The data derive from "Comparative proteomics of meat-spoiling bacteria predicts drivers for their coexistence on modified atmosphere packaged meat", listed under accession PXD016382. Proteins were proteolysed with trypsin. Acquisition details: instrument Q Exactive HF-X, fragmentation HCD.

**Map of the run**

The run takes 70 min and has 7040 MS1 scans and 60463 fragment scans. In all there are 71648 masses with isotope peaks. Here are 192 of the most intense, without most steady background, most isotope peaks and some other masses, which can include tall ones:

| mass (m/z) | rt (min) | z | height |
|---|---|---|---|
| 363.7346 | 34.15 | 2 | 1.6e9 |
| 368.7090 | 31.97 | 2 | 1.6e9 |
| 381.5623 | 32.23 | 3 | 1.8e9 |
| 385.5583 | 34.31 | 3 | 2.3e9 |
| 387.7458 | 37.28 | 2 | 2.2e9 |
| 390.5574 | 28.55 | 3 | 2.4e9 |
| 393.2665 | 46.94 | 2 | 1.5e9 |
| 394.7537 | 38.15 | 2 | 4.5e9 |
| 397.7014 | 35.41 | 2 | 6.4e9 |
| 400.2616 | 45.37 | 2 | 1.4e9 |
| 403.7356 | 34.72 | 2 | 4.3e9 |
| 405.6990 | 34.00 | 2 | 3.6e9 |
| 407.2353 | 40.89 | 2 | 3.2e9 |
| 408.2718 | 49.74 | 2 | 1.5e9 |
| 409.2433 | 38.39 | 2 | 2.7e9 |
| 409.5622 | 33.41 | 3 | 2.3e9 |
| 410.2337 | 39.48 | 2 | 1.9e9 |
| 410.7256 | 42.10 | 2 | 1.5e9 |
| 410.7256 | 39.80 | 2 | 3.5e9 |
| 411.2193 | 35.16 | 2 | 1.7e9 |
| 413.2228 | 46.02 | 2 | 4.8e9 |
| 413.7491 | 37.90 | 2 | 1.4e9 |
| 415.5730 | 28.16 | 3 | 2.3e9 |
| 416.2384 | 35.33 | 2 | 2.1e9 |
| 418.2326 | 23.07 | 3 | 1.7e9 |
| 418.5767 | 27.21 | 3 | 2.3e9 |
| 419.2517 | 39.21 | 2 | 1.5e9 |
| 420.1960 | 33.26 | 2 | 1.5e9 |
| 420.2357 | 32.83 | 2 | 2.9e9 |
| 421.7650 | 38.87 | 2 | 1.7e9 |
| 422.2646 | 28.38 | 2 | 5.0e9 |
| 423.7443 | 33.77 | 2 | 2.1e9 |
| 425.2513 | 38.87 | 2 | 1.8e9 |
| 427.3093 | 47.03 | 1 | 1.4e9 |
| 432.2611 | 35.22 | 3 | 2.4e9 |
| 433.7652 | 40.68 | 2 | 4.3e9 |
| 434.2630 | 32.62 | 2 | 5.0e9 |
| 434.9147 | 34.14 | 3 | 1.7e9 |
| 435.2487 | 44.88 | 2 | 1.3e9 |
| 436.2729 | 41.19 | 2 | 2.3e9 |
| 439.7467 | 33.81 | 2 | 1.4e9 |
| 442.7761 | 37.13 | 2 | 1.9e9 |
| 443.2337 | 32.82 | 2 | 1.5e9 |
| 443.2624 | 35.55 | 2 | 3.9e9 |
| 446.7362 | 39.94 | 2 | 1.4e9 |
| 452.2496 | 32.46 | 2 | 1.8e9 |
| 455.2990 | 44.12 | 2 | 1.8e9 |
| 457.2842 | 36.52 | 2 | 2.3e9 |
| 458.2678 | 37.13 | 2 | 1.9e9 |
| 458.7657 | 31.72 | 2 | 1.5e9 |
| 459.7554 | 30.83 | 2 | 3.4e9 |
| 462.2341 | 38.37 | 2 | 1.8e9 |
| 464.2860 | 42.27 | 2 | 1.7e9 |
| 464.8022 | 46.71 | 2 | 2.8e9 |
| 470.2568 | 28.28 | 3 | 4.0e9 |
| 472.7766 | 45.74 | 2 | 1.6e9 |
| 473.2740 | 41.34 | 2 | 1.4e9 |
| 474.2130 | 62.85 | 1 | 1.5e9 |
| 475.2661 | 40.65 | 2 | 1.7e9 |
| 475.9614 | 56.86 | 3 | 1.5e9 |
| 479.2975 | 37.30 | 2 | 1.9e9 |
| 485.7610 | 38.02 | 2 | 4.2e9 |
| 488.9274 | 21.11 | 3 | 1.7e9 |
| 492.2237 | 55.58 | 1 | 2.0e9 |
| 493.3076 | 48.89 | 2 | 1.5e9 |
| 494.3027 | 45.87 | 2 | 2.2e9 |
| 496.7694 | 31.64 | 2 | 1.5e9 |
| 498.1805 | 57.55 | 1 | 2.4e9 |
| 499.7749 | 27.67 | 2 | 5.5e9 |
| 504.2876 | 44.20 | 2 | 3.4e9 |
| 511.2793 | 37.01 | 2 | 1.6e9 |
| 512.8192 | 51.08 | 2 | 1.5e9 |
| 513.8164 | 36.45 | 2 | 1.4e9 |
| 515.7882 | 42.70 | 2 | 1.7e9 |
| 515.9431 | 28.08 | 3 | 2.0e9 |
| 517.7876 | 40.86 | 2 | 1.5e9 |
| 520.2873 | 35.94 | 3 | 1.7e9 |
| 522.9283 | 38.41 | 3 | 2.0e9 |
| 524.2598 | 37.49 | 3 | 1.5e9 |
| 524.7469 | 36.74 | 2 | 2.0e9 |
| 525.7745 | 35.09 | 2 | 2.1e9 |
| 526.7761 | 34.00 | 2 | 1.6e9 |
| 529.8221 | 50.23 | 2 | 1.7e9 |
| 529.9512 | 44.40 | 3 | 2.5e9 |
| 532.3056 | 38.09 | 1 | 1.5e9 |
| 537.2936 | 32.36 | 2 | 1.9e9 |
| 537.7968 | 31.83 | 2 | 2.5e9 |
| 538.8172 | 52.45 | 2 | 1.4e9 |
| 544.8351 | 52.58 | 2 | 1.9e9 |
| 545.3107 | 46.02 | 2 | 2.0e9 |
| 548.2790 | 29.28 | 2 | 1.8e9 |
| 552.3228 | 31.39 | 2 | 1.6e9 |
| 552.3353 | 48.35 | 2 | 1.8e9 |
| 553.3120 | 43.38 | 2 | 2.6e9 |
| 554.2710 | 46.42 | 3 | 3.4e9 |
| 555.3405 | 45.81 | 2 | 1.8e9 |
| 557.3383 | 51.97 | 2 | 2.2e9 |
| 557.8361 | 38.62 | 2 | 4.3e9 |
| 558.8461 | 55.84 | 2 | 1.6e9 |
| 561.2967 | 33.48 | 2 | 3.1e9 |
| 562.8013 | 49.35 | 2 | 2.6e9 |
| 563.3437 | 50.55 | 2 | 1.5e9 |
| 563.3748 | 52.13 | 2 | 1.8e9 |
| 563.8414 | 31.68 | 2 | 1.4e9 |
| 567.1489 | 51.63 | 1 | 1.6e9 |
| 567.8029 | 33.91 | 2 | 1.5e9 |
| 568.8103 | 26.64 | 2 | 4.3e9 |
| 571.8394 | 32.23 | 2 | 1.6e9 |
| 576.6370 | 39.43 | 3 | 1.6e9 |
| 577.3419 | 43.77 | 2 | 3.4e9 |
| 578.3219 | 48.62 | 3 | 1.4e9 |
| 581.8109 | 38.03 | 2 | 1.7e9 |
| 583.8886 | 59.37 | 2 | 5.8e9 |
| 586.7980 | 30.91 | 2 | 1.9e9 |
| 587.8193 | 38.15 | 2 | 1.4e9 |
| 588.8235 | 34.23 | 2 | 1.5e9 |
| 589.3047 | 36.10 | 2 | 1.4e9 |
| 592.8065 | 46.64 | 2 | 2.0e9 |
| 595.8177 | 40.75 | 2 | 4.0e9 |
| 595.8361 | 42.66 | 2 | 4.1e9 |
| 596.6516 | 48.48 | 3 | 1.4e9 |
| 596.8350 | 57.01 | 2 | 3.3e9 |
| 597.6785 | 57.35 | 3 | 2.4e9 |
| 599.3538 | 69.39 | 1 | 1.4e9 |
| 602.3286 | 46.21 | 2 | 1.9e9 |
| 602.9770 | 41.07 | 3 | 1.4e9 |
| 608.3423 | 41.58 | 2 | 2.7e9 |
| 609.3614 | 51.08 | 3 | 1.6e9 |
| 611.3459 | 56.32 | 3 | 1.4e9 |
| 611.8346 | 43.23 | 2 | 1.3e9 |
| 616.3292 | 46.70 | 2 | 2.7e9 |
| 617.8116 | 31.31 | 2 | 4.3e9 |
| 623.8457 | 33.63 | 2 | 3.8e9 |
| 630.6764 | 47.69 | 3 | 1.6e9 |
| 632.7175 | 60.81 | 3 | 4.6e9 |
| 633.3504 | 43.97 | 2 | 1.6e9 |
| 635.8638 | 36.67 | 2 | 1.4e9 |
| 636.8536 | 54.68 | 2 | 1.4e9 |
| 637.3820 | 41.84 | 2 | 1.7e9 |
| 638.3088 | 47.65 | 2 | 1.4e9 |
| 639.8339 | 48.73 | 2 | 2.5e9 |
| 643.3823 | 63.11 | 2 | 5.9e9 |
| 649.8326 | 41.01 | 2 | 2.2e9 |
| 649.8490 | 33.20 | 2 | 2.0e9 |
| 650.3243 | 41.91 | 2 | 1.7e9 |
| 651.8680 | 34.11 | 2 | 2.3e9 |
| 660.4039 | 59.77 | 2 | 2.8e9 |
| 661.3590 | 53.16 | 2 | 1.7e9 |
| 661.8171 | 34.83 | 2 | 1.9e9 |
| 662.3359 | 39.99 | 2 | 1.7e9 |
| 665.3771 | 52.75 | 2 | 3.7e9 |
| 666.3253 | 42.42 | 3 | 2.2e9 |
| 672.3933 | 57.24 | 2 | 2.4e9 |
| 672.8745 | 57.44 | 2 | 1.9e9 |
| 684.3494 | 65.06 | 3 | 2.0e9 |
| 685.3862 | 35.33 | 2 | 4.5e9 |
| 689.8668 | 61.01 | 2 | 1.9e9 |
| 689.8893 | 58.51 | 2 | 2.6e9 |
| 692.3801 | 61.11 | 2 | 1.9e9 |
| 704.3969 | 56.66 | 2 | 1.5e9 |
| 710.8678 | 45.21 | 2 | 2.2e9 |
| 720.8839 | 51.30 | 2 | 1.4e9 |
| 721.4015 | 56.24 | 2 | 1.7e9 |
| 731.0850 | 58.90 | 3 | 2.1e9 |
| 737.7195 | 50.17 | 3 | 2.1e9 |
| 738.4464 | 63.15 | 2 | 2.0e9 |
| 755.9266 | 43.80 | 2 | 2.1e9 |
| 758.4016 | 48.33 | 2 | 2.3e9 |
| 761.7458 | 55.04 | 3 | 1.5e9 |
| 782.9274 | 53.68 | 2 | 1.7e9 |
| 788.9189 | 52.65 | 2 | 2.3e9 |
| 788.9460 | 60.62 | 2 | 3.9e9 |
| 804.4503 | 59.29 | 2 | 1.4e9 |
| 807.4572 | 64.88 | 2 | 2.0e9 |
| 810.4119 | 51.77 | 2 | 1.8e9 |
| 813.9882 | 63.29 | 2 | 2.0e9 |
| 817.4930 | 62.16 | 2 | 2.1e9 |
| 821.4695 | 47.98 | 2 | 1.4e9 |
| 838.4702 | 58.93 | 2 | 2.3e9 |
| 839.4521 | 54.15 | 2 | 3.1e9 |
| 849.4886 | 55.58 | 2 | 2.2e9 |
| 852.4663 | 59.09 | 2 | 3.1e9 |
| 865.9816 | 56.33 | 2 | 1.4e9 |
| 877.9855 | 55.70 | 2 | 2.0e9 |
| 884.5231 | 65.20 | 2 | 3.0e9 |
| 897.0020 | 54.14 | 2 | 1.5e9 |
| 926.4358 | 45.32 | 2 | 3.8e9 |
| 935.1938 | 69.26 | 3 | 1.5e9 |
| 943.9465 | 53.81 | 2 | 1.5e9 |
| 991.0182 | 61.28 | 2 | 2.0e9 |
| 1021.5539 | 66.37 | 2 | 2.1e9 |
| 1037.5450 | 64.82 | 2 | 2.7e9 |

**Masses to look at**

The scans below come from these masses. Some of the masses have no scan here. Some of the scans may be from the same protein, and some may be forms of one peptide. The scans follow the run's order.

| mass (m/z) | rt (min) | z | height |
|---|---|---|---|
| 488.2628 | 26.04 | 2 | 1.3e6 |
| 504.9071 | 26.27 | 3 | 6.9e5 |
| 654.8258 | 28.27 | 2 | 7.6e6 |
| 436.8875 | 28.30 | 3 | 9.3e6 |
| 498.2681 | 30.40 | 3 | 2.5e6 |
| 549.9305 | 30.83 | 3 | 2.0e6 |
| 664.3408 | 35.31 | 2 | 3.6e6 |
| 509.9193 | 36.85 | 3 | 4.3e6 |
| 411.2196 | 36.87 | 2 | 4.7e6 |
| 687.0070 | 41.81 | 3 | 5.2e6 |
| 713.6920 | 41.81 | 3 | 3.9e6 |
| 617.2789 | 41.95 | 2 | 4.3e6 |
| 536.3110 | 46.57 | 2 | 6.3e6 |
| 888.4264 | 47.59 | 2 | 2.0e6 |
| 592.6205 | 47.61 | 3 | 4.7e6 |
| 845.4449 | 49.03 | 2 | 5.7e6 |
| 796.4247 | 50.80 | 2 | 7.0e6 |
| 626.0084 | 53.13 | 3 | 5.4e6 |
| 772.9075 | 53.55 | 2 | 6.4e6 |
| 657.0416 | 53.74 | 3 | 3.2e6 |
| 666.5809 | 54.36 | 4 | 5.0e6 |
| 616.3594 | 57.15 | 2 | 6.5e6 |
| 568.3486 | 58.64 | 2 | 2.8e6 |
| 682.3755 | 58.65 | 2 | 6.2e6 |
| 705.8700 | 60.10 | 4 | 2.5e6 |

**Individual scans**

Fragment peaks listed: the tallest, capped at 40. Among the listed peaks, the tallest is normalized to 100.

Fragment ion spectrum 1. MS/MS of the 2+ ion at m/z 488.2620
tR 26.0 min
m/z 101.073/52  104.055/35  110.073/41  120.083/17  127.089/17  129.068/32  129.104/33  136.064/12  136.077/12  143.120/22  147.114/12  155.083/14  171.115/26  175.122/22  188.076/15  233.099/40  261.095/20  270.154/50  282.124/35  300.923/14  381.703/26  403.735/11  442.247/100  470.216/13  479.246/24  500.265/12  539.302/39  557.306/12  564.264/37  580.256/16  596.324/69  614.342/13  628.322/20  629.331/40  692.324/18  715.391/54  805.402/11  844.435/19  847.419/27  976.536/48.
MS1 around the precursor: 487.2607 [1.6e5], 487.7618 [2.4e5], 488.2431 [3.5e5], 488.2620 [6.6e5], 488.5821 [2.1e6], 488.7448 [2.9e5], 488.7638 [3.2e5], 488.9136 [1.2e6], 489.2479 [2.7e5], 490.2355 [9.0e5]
Fragment matches: 175.122 = y1 | 564.264 = y5 | 692.324 = y6 | 805.402 = y7 | 171.115 = b2 | 500.265 = y5-64 | 628.322 = y6-64 | 143.120 = a2 | 101.073 = imm Q | 104.055 = imm M
Proposed peptides:
  VALQGNAM[Oxidation]R (almost certain, 99%)
Source protein: Uncharacterized protein (CNY62_03800, A0A1D2LQ36)

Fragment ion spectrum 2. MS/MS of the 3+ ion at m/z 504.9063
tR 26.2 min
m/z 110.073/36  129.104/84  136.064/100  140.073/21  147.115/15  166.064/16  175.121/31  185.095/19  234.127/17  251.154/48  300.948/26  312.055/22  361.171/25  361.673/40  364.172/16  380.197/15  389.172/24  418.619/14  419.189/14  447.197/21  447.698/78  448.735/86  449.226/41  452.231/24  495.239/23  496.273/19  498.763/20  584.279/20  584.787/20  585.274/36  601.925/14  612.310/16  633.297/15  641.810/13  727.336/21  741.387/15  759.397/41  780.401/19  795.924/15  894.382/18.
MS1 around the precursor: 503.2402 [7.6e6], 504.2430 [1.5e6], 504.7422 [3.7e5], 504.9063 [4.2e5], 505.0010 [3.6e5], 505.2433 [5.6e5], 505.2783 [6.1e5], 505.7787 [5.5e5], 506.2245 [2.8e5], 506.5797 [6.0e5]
Fragment matches: 175.121 = y1 | 612.310 = y4 | 727.336 = y5 | 364.172 = y5^2 | 449.226 = y7^2 | 498.763 = y8^2 | 584.787 = y10^2 | 641.810 = y11^2 | 633.297 = y11-17^2 | 110.073 = imm H
Proposed peptides:
  ETNGDVAVDHYHR (almost certain, 99%)
Source protein: Aryl-phospho-beta-d-glucosidase (bglC, A0A1D2LN51)

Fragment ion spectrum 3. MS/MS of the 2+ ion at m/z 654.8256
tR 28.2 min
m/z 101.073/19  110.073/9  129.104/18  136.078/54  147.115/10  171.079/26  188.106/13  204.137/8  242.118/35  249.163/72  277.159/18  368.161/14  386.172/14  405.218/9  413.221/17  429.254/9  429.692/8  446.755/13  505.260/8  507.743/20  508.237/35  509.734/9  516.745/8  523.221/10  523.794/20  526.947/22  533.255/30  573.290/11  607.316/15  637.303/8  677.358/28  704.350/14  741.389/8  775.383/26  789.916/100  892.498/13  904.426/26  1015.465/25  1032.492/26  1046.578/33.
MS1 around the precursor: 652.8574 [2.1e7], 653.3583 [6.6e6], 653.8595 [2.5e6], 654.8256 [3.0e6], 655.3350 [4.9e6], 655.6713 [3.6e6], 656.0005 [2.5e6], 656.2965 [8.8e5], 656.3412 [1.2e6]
Fragment matches: 147.115 = y1 | 413.221 = y3 | 704.350 = y5 | 775.383 = y6 | 904.426 = y7 | 1032.492 = y8 | 516.745 = y8^2 | 573.290 = y9^2 | 277.159 = b2 | 405.218 = b3 | 129.104 = y1-18 | 507.743 = y8-18^2 | 1015.465 = b8-18 | 508.237 = b8-18^2 | 249.163 = a2 | 101.073 = imm Q | 110.073 = imm H | 136.078 = imm Y
Proposed peptides:
  YLQEAYQHEK (almost certain, 99%)
Source protein: Uncharacterized protein (CNY62_03800, A0A1D2LQ36)

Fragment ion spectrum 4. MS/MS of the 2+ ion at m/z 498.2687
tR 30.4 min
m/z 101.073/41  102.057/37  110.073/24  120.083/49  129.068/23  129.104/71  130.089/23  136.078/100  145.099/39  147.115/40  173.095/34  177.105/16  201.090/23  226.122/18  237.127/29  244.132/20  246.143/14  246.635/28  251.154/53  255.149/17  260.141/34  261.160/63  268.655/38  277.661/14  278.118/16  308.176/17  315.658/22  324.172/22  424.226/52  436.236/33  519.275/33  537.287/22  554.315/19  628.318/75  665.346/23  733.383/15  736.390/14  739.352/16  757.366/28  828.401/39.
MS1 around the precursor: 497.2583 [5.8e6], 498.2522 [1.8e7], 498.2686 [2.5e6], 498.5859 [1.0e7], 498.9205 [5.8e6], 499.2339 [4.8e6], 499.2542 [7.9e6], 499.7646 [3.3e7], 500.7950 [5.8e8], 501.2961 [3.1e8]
Fragment matches: 147.115 = y1 | 537.287 = y4 | 665.346 = y5 | 736.390 = y6 | 260.141 = b2 | 129.104 = y1-18 | 130.089 = y1-17 | 519.275 = y4-18 | 101.073 = imm Q | 120.083 = imm F
Proposed peptides:
  KMAQFWGK (more likely than not, 80%)
  anything else (less likely, 20%)
Source protein: Cytochrome ubiquinol oxidase subunit I (KII88_06985, A0AB35G0G5, Leuconostoc gelidum), if the peptide is right

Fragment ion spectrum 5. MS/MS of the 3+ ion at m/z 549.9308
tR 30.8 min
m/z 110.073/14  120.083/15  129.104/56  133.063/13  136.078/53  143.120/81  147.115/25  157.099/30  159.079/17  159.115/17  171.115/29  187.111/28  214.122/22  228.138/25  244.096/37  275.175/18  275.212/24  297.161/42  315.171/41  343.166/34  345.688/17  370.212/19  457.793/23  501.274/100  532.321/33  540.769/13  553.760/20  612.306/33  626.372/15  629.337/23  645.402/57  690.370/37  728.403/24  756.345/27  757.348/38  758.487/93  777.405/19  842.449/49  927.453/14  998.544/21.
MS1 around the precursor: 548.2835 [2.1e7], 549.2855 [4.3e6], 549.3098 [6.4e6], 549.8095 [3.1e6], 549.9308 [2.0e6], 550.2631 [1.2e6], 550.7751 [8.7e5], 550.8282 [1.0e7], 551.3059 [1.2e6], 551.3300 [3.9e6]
Fragment matches: 553.760 = y11^2 | 171.115 = b2 | 228.138 = b3 | 343.166 = y4-17 | 143.120 = a2 | 110.073 = imm H | 120.083 = imm F
Proposed peptides:
  GLGNAESFNSSSHGAGR (about even, 60%)
  anything else (about even, 40%)
Source protein: 3'-phosphate/5'-hydroxy nucleic acid ligase (CNY62_12025, A0A1D2LHF0), if the peptide is right

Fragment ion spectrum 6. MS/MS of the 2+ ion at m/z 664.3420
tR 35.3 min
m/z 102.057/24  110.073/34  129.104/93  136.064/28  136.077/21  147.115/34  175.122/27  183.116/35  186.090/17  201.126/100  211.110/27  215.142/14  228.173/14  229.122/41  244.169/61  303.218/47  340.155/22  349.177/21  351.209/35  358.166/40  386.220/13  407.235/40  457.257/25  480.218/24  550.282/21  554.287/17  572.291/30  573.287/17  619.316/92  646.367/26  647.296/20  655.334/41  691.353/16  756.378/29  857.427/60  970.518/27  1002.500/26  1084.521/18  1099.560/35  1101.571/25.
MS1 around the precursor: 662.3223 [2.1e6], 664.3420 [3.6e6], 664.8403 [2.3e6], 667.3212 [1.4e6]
Fragment matches: 147.115 = y1 | 244.169 = y2 | 407.235 = y3 | 619.316 = y5 | 756.378 = y6 | 857.427 = y7 | 970.518 = y8 | 1099.560 = y9 | 550.282 = y9^2 | 229.122 = b2 | 358.166 = b3 | 129.104 = y1-18 | 211.110 = b2-18 | 340.155 = b3-18 | 554.287 = b5-18 | 691.353 = b6-18 | 102.057 = a1 | 201.126 = a2 | 655.334 = parent-18^2 | 215.142 = internal IT | 110.073 = imm H | 136.077 = imm Y
Proposed peptides:
  EVEITHPDYPK (almost certain, 99%)
Source protein: Nitric oxide synthase oxygenase (CNY62_08175, A0A1D2KTT3)

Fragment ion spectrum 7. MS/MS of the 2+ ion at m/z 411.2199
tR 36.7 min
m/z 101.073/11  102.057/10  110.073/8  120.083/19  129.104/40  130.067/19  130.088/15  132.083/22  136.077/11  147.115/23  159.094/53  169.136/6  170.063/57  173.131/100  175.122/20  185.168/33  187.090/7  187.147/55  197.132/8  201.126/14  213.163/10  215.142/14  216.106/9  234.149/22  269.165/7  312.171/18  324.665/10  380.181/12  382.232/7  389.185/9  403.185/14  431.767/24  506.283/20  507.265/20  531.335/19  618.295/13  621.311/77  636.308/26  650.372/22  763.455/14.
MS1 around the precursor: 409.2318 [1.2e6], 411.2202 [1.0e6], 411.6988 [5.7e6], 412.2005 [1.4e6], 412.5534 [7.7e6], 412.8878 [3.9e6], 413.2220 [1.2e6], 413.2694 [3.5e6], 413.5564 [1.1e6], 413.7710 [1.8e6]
Fragment matches: 175.122 = y1 | 506.283 = y4 | 621.311 = y5 | 201.126 = b2 | 403.185 = b4 | 173.131 = a2
Proposed peptides:
  TVDSLMR (almost certain, 99%)
Source protein: Small ribosomal subunit protein uS10 (rpsJ, A0A1D2KGY6)

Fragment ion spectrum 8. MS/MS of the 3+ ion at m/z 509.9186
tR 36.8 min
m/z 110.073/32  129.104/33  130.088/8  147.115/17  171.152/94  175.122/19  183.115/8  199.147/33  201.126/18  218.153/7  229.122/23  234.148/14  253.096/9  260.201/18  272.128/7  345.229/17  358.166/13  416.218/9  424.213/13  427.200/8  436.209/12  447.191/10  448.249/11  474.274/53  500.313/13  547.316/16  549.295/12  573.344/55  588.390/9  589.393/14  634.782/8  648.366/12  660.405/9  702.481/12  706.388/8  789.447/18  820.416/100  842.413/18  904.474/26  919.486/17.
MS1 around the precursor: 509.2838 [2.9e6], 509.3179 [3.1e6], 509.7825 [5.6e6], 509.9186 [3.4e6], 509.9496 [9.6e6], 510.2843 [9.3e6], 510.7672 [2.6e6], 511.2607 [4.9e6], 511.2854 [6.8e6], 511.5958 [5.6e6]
Fragment matches: 147.115 = y1 | 260.201 = y2 | 706.388 = y6 | 253.096 = b2 | 634.782 = b11^2 | 129.104 = y1-18 | 130.088 = y1-17 | 110.073 = imm H
Proposed peptides:
  HDFVEGHPYADLK (highly likely, 90%)
Source protein: Monooxygenase (S-alkyl substrates) (cmoO, A0A2X0SA79)
Probable second peptide in the scan: VVGDVLSDSK, 2+, precursor 509.78. Ions: 199.147 = b2 | 234.148 = y2 | 436.209 = y4 | 549.295 = y5 | 648.366 = y6 | 820.416 = y8 | 919.486 = y9

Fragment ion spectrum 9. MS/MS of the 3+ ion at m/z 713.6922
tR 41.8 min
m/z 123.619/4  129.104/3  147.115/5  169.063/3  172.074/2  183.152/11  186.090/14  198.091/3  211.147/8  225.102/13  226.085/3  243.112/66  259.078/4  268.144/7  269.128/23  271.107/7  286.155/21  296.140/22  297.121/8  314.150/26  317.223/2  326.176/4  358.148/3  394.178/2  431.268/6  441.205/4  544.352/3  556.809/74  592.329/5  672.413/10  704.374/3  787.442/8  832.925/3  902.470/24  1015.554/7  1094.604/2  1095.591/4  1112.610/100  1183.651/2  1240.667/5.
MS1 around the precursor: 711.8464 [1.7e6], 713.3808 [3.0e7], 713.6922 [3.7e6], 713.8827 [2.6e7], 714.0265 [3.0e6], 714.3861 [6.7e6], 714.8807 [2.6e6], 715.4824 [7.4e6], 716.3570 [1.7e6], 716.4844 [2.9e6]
Fragment matches: 147.115 = y1 | 832.925 = y14^2 | 259.078 = b2-18 | 358.148 = b3-18
Proposed peptides:
  EM[Oxidation]VVTNTIVLTEDKQC[Carbamidomethyl]DK (about even, 60%)
  anything else (about even, 40%)
Source protein: Ribose-phosphate pyrophosphokinase (prs, A0A1D2M0D6), if the peptide is right

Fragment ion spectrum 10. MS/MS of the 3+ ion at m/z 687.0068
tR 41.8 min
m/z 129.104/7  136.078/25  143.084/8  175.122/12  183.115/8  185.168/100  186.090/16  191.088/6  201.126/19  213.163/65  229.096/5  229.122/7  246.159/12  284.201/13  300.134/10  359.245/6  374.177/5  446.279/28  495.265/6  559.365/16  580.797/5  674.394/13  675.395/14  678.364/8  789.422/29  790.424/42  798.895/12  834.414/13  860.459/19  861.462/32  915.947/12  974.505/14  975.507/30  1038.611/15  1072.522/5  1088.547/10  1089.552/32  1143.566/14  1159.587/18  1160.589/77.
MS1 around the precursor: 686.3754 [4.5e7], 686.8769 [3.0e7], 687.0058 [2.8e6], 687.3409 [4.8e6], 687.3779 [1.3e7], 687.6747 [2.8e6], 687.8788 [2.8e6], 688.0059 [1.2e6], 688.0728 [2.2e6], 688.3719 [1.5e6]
Fragment matches: 175.122 = y1 | 1038.611 = y10 | 798.895 = y14^2 | 834.414 = y15^2 | 915.947 = y16^2 | 229.122 = b2 | 374.177 = b3-18 | 201.126 = a2 | 136.078 = imm Y
Proposed peptides:
  EVYAC[Carbamidomethyl]C[Carbamidomethyl]THPVLSGPAIER (highly likely, 90%)
Source protein: Ribose-phosphate pyrophosphokinase (prs, A0A1D2M0D6)
Probable second peptide in the scan: LVANNADDISLAR, 2+, precursor 686.38. Ions: 213.163 = b2 | 246.159 = y2 | 284.201 = b3 | 359.245 = y3 | 446.279 = y4 | 559.365 = y5 | 674.394 = y6 | 789.422 = y7 | 860.459 = y8 | 974.505 = y9 | 1088.547 = y10 | 1159.587 = y11

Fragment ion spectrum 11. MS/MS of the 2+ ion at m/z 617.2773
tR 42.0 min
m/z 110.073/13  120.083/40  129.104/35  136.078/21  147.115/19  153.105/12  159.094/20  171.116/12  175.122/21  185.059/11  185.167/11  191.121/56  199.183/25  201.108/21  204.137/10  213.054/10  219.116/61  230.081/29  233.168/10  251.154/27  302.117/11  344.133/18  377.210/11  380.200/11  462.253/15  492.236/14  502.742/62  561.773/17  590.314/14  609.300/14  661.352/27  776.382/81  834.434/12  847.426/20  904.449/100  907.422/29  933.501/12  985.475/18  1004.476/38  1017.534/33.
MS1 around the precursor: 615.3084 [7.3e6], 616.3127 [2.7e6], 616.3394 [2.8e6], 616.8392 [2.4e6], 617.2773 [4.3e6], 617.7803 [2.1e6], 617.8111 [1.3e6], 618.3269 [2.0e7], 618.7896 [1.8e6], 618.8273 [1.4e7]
Fragment matches: 175.122 = y1 | 462.253 = y3 | 590.314 = y4 | 661.352 = y5 | 776.382 = y6 | 907.422 = y7 | 1004.476 = y8 | 502.742 = y8^2 | 230.081 = b2 | 213.054 = b2-17 | 344.133 = internal PMD | 159.094 = imm W
Proposed peptides:
  DNPMDAQWTR (almost certain, 99%)
Source protein: Putative acetyltransferase (BTBSAS_180025, A0A2X0QHI6)

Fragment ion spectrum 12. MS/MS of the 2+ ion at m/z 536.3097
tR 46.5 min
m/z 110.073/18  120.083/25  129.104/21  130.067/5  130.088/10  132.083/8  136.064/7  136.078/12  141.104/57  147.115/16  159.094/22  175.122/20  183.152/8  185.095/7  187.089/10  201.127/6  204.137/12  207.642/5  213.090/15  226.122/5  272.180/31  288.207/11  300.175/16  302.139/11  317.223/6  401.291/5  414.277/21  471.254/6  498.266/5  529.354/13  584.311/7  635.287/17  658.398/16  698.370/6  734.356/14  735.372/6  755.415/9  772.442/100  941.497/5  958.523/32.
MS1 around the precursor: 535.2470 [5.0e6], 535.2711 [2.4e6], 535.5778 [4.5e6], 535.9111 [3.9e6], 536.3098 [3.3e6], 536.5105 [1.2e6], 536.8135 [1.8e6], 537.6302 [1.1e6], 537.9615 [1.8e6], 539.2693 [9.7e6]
Fragment matches: 175.122 = y1 | 288.207 = y2 | 401.291 = y3 | 529.354 = y4 | 658.398 = y5 | 772.442 = y6 | 958.523 = y7 | 300.175 = b2 | 755.415 = y6-17 | 941.497 = y7-17 | 471.254 = y7-17^2 | 272.180 = a2 | 159.094 = imm W
Proposed peptides:
  IWNEQLIR (almost certain, 99%)
Source protein: Nitric oxide synthase oxygenase (CNY62_08175, A0A1D2KTT3)

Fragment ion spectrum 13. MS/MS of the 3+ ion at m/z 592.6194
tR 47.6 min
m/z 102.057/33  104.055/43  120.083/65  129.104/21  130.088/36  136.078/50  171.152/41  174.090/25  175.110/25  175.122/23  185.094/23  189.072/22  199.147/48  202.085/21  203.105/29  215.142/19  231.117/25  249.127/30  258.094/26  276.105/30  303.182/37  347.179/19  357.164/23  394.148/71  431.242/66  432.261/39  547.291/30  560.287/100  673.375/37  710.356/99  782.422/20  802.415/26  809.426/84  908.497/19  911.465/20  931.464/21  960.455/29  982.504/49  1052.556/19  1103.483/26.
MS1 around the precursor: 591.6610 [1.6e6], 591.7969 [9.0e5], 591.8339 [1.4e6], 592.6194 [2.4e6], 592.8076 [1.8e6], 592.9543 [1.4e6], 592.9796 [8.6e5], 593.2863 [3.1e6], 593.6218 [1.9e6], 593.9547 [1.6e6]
Fragment matches: 175.122 = y1 | 303.182 = y3 | 431.242 = y4 | 560.287 = y5 | 673.375 = y6 | 802.415 = y7 | 931.464 = y8 | 202.085 = b2 | 1103.483 = b9 | 174.090 = a2 | 102.057 = imm E | 136.078 = imm Y
Proposed peptides:
  NSYEHTLEEIEQGAR (almost certain, 99%)
Source protein: Nitric oxide synthase oxygenase (CNY62_08175, A0A1D2KTT3)

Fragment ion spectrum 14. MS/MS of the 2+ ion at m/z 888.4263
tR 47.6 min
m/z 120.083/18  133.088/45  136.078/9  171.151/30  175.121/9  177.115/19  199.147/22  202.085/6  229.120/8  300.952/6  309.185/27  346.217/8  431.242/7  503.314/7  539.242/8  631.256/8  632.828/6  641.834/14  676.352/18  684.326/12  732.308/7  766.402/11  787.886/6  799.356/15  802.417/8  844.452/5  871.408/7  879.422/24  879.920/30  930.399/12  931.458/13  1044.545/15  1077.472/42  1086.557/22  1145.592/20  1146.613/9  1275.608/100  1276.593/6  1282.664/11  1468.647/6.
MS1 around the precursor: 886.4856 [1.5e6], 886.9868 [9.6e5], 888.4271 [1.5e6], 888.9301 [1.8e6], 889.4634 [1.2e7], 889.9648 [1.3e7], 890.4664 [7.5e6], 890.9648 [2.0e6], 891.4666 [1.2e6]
The same neutral mass as scan 13, in a different charge state and at about the same time. Recurring here: that scan's b2, y1, y4, y7 and y8.
Fragment matches: 175.121 = y1 | 431.242 = y4 | 802.417 = y7 | 931.458 = y8 | 1044.545 = y9 | 1145.592 = y10 | 1282.664 = y11 | 641.834 = y11^2 | 787.886 = y13^2 | 202.085 = b2 | 631.256 = b5 | 732.308 = b6 | 632.828 = y11-18^2 | 879.422 = parent-18^2 | 879.920 = parent-17^2 | 136.078 = imm Y
Proposed peptides:
  NSYEHTLEEIEQGAR (almost certain, 99%)
Source protein: Nitric oxide synthase oxygenase (CNY62_08175, A0A1D2KTT3)

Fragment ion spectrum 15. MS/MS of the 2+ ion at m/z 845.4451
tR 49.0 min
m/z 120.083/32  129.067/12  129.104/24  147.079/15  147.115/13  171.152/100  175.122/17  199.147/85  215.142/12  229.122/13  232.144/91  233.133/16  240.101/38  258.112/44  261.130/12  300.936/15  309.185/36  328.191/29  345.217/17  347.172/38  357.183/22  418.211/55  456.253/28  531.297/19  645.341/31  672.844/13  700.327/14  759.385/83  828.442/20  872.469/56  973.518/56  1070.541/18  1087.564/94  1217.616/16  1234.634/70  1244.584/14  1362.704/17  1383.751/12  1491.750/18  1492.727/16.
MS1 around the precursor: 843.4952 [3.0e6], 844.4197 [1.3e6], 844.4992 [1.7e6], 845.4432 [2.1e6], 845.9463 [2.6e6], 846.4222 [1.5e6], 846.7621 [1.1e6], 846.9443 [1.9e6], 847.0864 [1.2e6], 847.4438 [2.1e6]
Fragment matches: 175.122 = y1 | 232.144 = y2 | 347.172 = y3 | 418.211 = y4 | 531.297 = y5 | 645.341 = y6 | 759.385 = y7 | 872.469 = y8 | 973.518 = y9 | 1087.564 = y10 | 1234.634 = y11 | 1362.704 = y12 | 1491.750 = y13 | 199.147 = b2 | 328.191 = b3 | 456.253 = b4 | 1070.541 = y10-17 | 1217.616 = y11-17 | 672.844 = y12-18^2 | 171.152 = a2 | 215.142 = internal TL | 229.122 = internal VE | 240.101 = internal EQ-18 | 258.112 = internal EQ | 357.183 = internal VEQ | 120.083 = imm F
Proposed peptides:
  VVEQFNTLNNLADGR (almost certain, 99%)
Source protein: Monooxygenase (S-alkyl substrates) (cmoO, A0A2X0SA79)

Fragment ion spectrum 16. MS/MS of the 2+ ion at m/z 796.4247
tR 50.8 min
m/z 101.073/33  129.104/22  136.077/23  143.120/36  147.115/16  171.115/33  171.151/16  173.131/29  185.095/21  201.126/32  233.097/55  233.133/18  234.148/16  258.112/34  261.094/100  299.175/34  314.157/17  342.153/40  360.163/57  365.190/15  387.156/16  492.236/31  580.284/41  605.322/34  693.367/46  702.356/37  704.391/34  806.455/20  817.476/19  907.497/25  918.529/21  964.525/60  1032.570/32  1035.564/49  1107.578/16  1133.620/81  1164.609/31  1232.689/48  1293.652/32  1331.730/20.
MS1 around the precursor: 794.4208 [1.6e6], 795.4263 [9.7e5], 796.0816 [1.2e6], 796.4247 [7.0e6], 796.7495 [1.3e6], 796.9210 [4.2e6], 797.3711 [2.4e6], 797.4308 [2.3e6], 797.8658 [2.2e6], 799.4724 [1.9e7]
Fragment matches: 147.115 = y1 | 492.236 = y4 | 605.322 = y5 | 704.391 = y6 | 817.476 = y7 | 918.529 = y8 | 1032.570 = y9 | 1133.620 = y10 | 1232.689 = y11 | 261.094 = b2 | 360.163 = b3 | 129.104 = y1-18 | 342.153 = b3-18 | 233.097 = a2 | 173.131 = internal VT-28 | 201.126 = internal VT
Proposed peptides:
  EMVVTNTIVLTEDK (almost certain, 99%)
Source protein: Ribose-phosphate pyrophosphokinase (prs, A0A1D2M0D6)
Probable second peptide in the scan: AVQEEAGTILSQMSK, 2+, precursor 796.42. Ions: 171.115 = b2 | 234.148 = y2 | 299.175 = b3 | 365.190 = y3 | 580.284 = y5 | 693.367 = y6 | 806.455 = y7 | 907.497 = y8 | 964.525 = y9 | 1035.564 = y10 | 1164.609 = y11 | 1293.652 = y12

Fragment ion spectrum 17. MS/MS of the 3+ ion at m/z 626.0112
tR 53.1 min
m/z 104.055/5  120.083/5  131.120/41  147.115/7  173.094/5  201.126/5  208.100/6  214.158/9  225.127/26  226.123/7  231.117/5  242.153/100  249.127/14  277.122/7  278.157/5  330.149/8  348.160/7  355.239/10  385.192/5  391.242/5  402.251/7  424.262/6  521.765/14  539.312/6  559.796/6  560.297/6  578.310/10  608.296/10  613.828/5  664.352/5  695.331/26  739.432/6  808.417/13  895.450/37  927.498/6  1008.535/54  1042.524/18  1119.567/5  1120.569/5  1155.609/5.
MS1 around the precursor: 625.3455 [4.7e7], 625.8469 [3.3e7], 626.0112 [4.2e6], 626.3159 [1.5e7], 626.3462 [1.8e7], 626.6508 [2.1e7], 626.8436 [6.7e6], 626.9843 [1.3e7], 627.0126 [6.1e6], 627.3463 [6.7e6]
Fragment matches: no ion series assigned
Proposed peptides: unknown

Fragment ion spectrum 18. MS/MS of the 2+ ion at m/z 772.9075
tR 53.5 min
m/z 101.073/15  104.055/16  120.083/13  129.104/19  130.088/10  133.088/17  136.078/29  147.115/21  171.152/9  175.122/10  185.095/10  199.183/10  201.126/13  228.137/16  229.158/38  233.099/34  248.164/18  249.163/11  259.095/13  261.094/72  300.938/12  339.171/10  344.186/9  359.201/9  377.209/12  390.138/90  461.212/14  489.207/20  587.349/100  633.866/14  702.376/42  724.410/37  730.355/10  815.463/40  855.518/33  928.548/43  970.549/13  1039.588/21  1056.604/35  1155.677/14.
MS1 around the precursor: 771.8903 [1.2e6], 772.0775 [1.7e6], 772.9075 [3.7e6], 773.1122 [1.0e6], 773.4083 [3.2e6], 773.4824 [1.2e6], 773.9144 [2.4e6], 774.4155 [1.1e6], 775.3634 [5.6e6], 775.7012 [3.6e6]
Fragment matches: 147.115 = y1 | 248.164 = y2 | 377.209 = y3 | 587.349 = y5 | 702.376 = y6 | 815.463 = y7 | 928.548 = y8 | 1056.604 = y9 | 1155.677 = y10 | 261.094 = b2 | 390.138 = b3 | 489.207 = b4 | 730.355 = b6 | 129.104 = y1-18 | 130.088 = y1-17 | 359.201 = y3-18 | 1039.588 = y9-17 | 633.866 = y11-18^2 | 233.099 = a2 | 461.212 = a4 | 228.137 = internal VQ | 259.095 = internal EE | 344.186 = internal IET | 101.073 = imm Q | 104.055 = imm M
Proposed peptides:
  MEEVQLIDPIETK (almost certain, 99%)
Source protein: Putative acetyltransferase (BTBSAS_180025, A0A2X0QHI6)

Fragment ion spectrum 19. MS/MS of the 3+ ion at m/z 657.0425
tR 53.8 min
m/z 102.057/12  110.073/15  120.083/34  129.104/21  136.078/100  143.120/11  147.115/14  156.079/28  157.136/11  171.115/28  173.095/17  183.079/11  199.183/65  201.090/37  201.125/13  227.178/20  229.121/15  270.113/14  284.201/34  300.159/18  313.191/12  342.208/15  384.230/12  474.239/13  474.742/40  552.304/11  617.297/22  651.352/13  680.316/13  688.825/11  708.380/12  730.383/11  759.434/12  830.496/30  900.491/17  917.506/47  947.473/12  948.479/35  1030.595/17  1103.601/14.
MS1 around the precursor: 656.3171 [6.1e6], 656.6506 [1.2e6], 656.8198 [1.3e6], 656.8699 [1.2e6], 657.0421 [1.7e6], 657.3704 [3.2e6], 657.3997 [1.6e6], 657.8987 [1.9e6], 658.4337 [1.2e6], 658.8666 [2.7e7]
Fragment matches: 1103.601 = y9 | 552.304 = y9^2 | 651.352 = y11^2 | 708.380 = y12^2 | 227.178 = b2 | 342.208 = b3 | 199.183 = a2
Proposed peptides:
  LIDIVNPTPK[Carbamidomethyl]TVDSLMR (less likely, 25%)
  LIDIVNPTPKTVD[Carbamidomethyl]SLMR (less likely, 5%)
  LIDIVNPTPKTVDSLM[Carbamidomethyl]R (less likely, 5%)
  anything else (more likely than not, 65%)
The fragments leave the site open.
Source protein: Small ribosomal subunit protein uS10 (rpsJ, A0A1D2KGY6), if the peptide is right

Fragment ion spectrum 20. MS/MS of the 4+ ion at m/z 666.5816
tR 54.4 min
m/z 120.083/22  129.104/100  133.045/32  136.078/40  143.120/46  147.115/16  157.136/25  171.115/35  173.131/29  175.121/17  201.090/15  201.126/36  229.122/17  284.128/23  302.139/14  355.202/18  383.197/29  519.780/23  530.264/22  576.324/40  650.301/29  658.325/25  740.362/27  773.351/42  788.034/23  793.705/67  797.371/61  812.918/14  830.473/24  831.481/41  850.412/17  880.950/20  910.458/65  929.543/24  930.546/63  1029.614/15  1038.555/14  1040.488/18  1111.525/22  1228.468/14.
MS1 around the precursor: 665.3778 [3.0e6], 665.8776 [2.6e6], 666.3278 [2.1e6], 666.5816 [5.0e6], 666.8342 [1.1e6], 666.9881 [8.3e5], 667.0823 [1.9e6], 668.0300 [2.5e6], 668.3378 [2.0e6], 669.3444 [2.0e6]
Fragment matches: 175.121 = y1 | 650.301 = y5 | 797.371 = y6 | 910.458 = y7 | 1038.555 = y8 | 519.780 = y8^2 | 576.324 = y9^2 | 880.950 = y14^2 | 740.362 = y18^3 | 793.705 = y19^3 | 850.412 = y21^3 | 171.115 = b2 | 143.120 = a2 | 201.126 = internal ID-28 | 229.122 = internal ID | 120.083 = imm F | 133.045 = imm C(cam)
Proposed peptides:
  LGIC[Carbamidomethyl]TNNEHIDEDIKLFNETMR as its M+1 isotope (highly likely, 95%)
Source protein: Uncharacterized protein (CNY62_03800, A0A1D2LQ36)

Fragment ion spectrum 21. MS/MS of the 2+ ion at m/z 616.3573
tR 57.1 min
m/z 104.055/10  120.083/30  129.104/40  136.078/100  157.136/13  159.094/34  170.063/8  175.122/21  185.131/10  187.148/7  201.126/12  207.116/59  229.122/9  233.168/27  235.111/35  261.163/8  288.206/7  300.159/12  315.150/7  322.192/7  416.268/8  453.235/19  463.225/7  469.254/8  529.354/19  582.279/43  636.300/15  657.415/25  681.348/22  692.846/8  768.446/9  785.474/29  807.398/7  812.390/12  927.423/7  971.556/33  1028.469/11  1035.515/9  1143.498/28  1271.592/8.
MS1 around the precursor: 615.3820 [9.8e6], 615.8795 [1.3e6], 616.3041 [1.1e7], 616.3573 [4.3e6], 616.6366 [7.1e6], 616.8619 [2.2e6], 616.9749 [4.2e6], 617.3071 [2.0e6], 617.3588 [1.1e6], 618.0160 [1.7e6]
Fragment matches: 175.122 = y1 | 288.206 = y2 | 416.268 = y3 | 529.354 = y4 | 657.415 = y5 | 785.474 = y6 | 971.556 = y7 | 261.163 = b2 | 768.446 = y6-17 | 233.168 = a2 | 120.083 = imm F | 159.094 = imm W
Proposed peptides:
  LFWQQLQIR (almost certain, 99%)
Source protein: Nitric oxide synthase oxygenase (CNY62_08175, A0A1D2KTT3)
Probable second peptide in the scan: YALDIKDTDMVEMFR, 3+, precursor 616.30. Ions: 235.111 = b2 | 322.192 = y2 | 453.235 = y3 | 463.225 = b4 | 582.279 = y4 | 681.348 = y5 | 812.390 = y6 | 927.423 = y7 | 1028.469 = y8 | 1035.515 = b9 | 1143.498 = y9 | 1271.592 = y10

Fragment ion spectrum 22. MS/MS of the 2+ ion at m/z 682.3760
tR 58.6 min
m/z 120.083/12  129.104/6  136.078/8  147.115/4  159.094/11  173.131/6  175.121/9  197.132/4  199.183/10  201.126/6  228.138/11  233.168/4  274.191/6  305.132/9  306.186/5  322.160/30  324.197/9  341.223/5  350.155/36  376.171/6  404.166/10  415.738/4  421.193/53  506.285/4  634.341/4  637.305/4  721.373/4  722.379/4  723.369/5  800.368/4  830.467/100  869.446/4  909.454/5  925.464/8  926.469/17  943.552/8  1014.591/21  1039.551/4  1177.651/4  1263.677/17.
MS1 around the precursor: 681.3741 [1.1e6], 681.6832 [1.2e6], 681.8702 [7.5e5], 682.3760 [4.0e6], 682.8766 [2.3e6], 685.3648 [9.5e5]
Fragment matches: 175.121 = y1 | 634.341 = y5 | 830.467 = y7 | 415.738 = y7^2 | 943.552 = y8 | 1014.591 = y9 | 1177.651 = y10 | 350.155 = b2 | 421.193 = b3 | 322.160 = a2 | 197.132 = internal PV | 136.078 = imm Y | 159.094 = imm W
Proposed peptides:
  WYAIPVITNMR (almost certain, 99%)
Source protein: Nitric oxide synthase oxygenase (CNY62_08175, A0A1D2KTT3)

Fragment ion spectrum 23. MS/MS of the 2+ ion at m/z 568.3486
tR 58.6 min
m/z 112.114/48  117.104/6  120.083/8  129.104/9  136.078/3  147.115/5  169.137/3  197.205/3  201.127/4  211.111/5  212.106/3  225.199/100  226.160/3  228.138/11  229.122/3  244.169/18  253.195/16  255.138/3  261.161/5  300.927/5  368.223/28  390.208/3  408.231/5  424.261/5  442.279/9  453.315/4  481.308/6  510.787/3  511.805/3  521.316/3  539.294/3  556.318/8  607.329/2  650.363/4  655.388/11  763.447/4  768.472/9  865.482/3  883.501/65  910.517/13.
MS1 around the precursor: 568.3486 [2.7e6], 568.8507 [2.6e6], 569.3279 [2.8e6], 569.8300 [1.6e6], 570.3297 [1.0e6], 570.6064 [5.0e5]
Fragment matches: 147.115 = y1 | 244.169 = y2 | 556.318 = y5 | 655.388 = y6 | 768.472 = y7 | 883.501 = y8 | 253.195 = b2 | 368.223 = b3 | 481.308 = b4 | 129.104 = y1-18 | 226.160 = y2-18 | 424.261 = y4-18 | 539.294 = y5-17 | 112.114 = a1 | 225.199 = a2 | 453.315 = a4 | 201.127 = internal ID-28 | 212.106 = internal NP | 229.122 = internal ID
Proposed peptides:
  [Delta:H(2)C(2)]-LIDIVNPTPK (about even, 60%)
  anything else (about even, 40%)
Source protein: Small ribosomal subunit protein uS10 (rpsJ, A0A1D2KGY6), if the peptide is right

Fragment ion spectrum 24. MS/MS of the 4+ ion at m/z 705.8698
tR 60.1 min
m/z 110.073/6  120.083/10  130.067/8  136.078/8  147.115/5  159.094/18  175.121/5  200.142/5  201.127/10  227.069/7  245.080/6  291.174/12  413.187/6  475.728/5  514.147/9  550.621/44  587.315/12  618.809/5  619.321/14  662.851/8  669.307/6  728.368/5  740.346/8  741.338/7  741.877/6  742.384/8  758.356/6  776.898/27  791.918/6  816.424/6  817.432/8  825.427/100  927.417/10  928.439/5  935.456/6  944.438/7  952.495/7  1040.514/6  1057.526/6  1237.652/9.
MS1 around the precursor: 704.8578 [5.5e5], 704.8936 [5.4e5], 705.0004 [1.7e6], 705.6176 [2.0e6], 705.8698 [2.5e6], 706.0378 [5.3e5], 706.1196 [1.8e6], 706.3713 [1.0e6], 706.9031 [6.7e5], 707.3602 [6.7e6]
Fragment matches: 175.121 = y1 | 587.315 = y4 | 1237.652 = y10 | 662.851 = y11^2 | 728.368 = y12^2 | 776.898 = y13^2 | 825.427 = y14^2 | 550.621 = y14^3 | 758.356 = b7 | 944.438 = b8 | 1057.526 = b9 | 816.424 = y14-18^2 | 669.307 = b6-18 | 740.346 = b7-18 | 741.338 = b7-17 | 927.417 = b8-17 | 201.127 = a2 | 110.073 = imm H | 120.083 = imm F | 159.094 = imm W
Proposed peptides:
  EVTGNWAWLIPPMSPTTTHIFHQR as its M+1 isotope (highly likely, 90%)
Source protein: Nitric oxide synthase oxygenase (CNY62_08175, A0A1D2KTT3)

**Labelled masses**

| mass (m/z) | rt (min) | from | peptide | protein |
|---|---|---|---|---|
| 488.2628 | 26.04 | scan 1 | VALQGNAM[Oxidation]R | Uncharacterized protein (A0A1D2LQ36) |
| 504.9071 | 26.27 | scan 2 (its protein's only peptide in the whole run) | ETNGDVAVDHYHR | bglC (rests on one peptide) |
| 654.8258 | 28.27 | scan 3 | YLQEAYQHEK | Uncharacterized protein (A0A1D2LQ36) |
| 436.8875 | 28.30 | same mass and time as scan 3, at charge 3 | YLQEAYQHEK | Uncharacterized protein (A0A1D2LQ36) |
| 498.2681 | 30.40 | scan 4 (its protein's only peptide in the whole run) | KMAQFWGK (uncertain) | Cytochrome ubiquinol oxidase subunit I (A0AB35G0G5), if the peptide is right (rests on one peptide) |
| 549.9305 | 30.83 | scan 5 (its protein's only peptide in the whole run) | GLGNAESFNSSSHGAGR (uncertain) | 3'-phosphate/5'-hydroxy nucleic acid ligase (A0A1D2LHF0), if the peptide is right (rests on one peptide) |
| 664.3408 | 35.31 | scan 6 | EVEITHPDYPK | Nitric oxide synthase oxygenase (A0A1D2KTT3) |
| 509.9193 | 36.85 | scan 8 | HDFVEGHPYADLK | cmoO |
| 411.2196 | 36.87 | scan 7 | TVDSLMR | rpsJ |
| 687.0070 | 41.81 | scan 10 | EVYAC[Carbamidomethyl]C[Carbamidomethyl]THPVLSGPAIER | prs |
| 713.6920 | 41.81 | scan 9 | EM[Oxidation]VVTNTIVLTEDKQC[Carbamidomethyl]DK (uncertain) | prs, if the peptide is right |
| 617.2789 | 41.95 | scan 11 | DNPMDAQWTR | Putative acetyltransferase (A0A2X0QHI6) |
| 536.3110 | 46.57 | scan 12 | IWNEQLIR | Nitric oxide synthase oxygenase (A0A1D2KTT3) |
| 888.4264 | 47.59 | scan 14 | NSYEHTLEEIEQGAR | Nitric oxide synthase oxygenase (A0A1D2KTT3) |
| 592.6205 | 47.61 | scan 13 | NSYEHTLEEIEQGAR | Nitric oxide synthase oxygenase (A0A1D2KTT3) |
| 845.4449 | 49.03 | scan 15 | VVEQFNTLNNLADGR | cmoO |
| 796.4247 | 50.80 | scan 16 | EMVVTNTIVLTEDK | prs |
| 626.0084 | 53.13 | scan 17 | unknown | - |
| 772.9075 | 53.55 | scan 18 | MEEVQLIDPIETK | Putative acetyltransferase (A0A2X0QHI6) |
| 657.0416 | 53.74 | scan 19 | LIDIVNPTPK[Carbamidomethyl]TVDSLMR (only a guess) | rpsJ, if the peptide is right |
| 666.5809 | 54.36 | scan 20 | LGIC[Carbamidomethyl]TNNEHIDEDIKLFNETMR as its M+1 isotope | Uncharacterized protein (A0A1D2LQ36) |
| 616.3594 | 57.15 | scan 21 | LFWQQLQIR | Nitric oxide synthase oxygenase (A0A1D2KTT3) |
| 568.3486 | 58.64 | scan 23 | [Delta:H(2)C(2)]-LIDIVNPTPK (uncertain) | rpsJ, if the peptide is right |
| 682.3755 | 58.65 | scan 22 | WYAIPVITNMR | Nitric oxide synthase oxygenase (A0A1D2KTT3) |
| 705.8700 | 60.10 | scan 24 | EVTGNWAWLIPPMSPTTTHIFHQR as its M+1 isotope | Nitric oxide synthase oxygenase (A0A1D2KTT3) |

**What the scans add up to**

- Scans 1, 3 and 20: 3 peptides of Uncharacterized protein (CNY62_03800, A0A1D2LQ36). These scans cover residues 87-96 and 108-138 of its 159 residues.
- Scans 6, 12, 13, 14, 21, 22 and 24: 6 peptides of Nitric oxide synthase oxygenase (CNY62_08175, A0A1D2KTT3). These scans cover residues 46-60, 73-81, 123-130, 192-202, 210-220 and 320-343 of its 370 residues.
- Scans 8 and 15: 2 peptides of Monooxygenase (S-alkyl substrates) (cmoO, A0A2X0SA79). These scans cover residues 88-102 and 146-158 of its 340 residues.
- Scans 10 and 16: 2 peptides of Ribose-phosphate pyrophosphokinase (prs, A0A1D2M0D6). These scans cover residues 248-265 and 273-286 of its 318 residues. Scan 9 may belong here too.
- Scans 11 and 18: 2 peptides of Putative acetyltransferase (BTBSAS_180025, A0A2X0QHI6). These scans cover residues 1-13 and 65-74 of its 176 residues.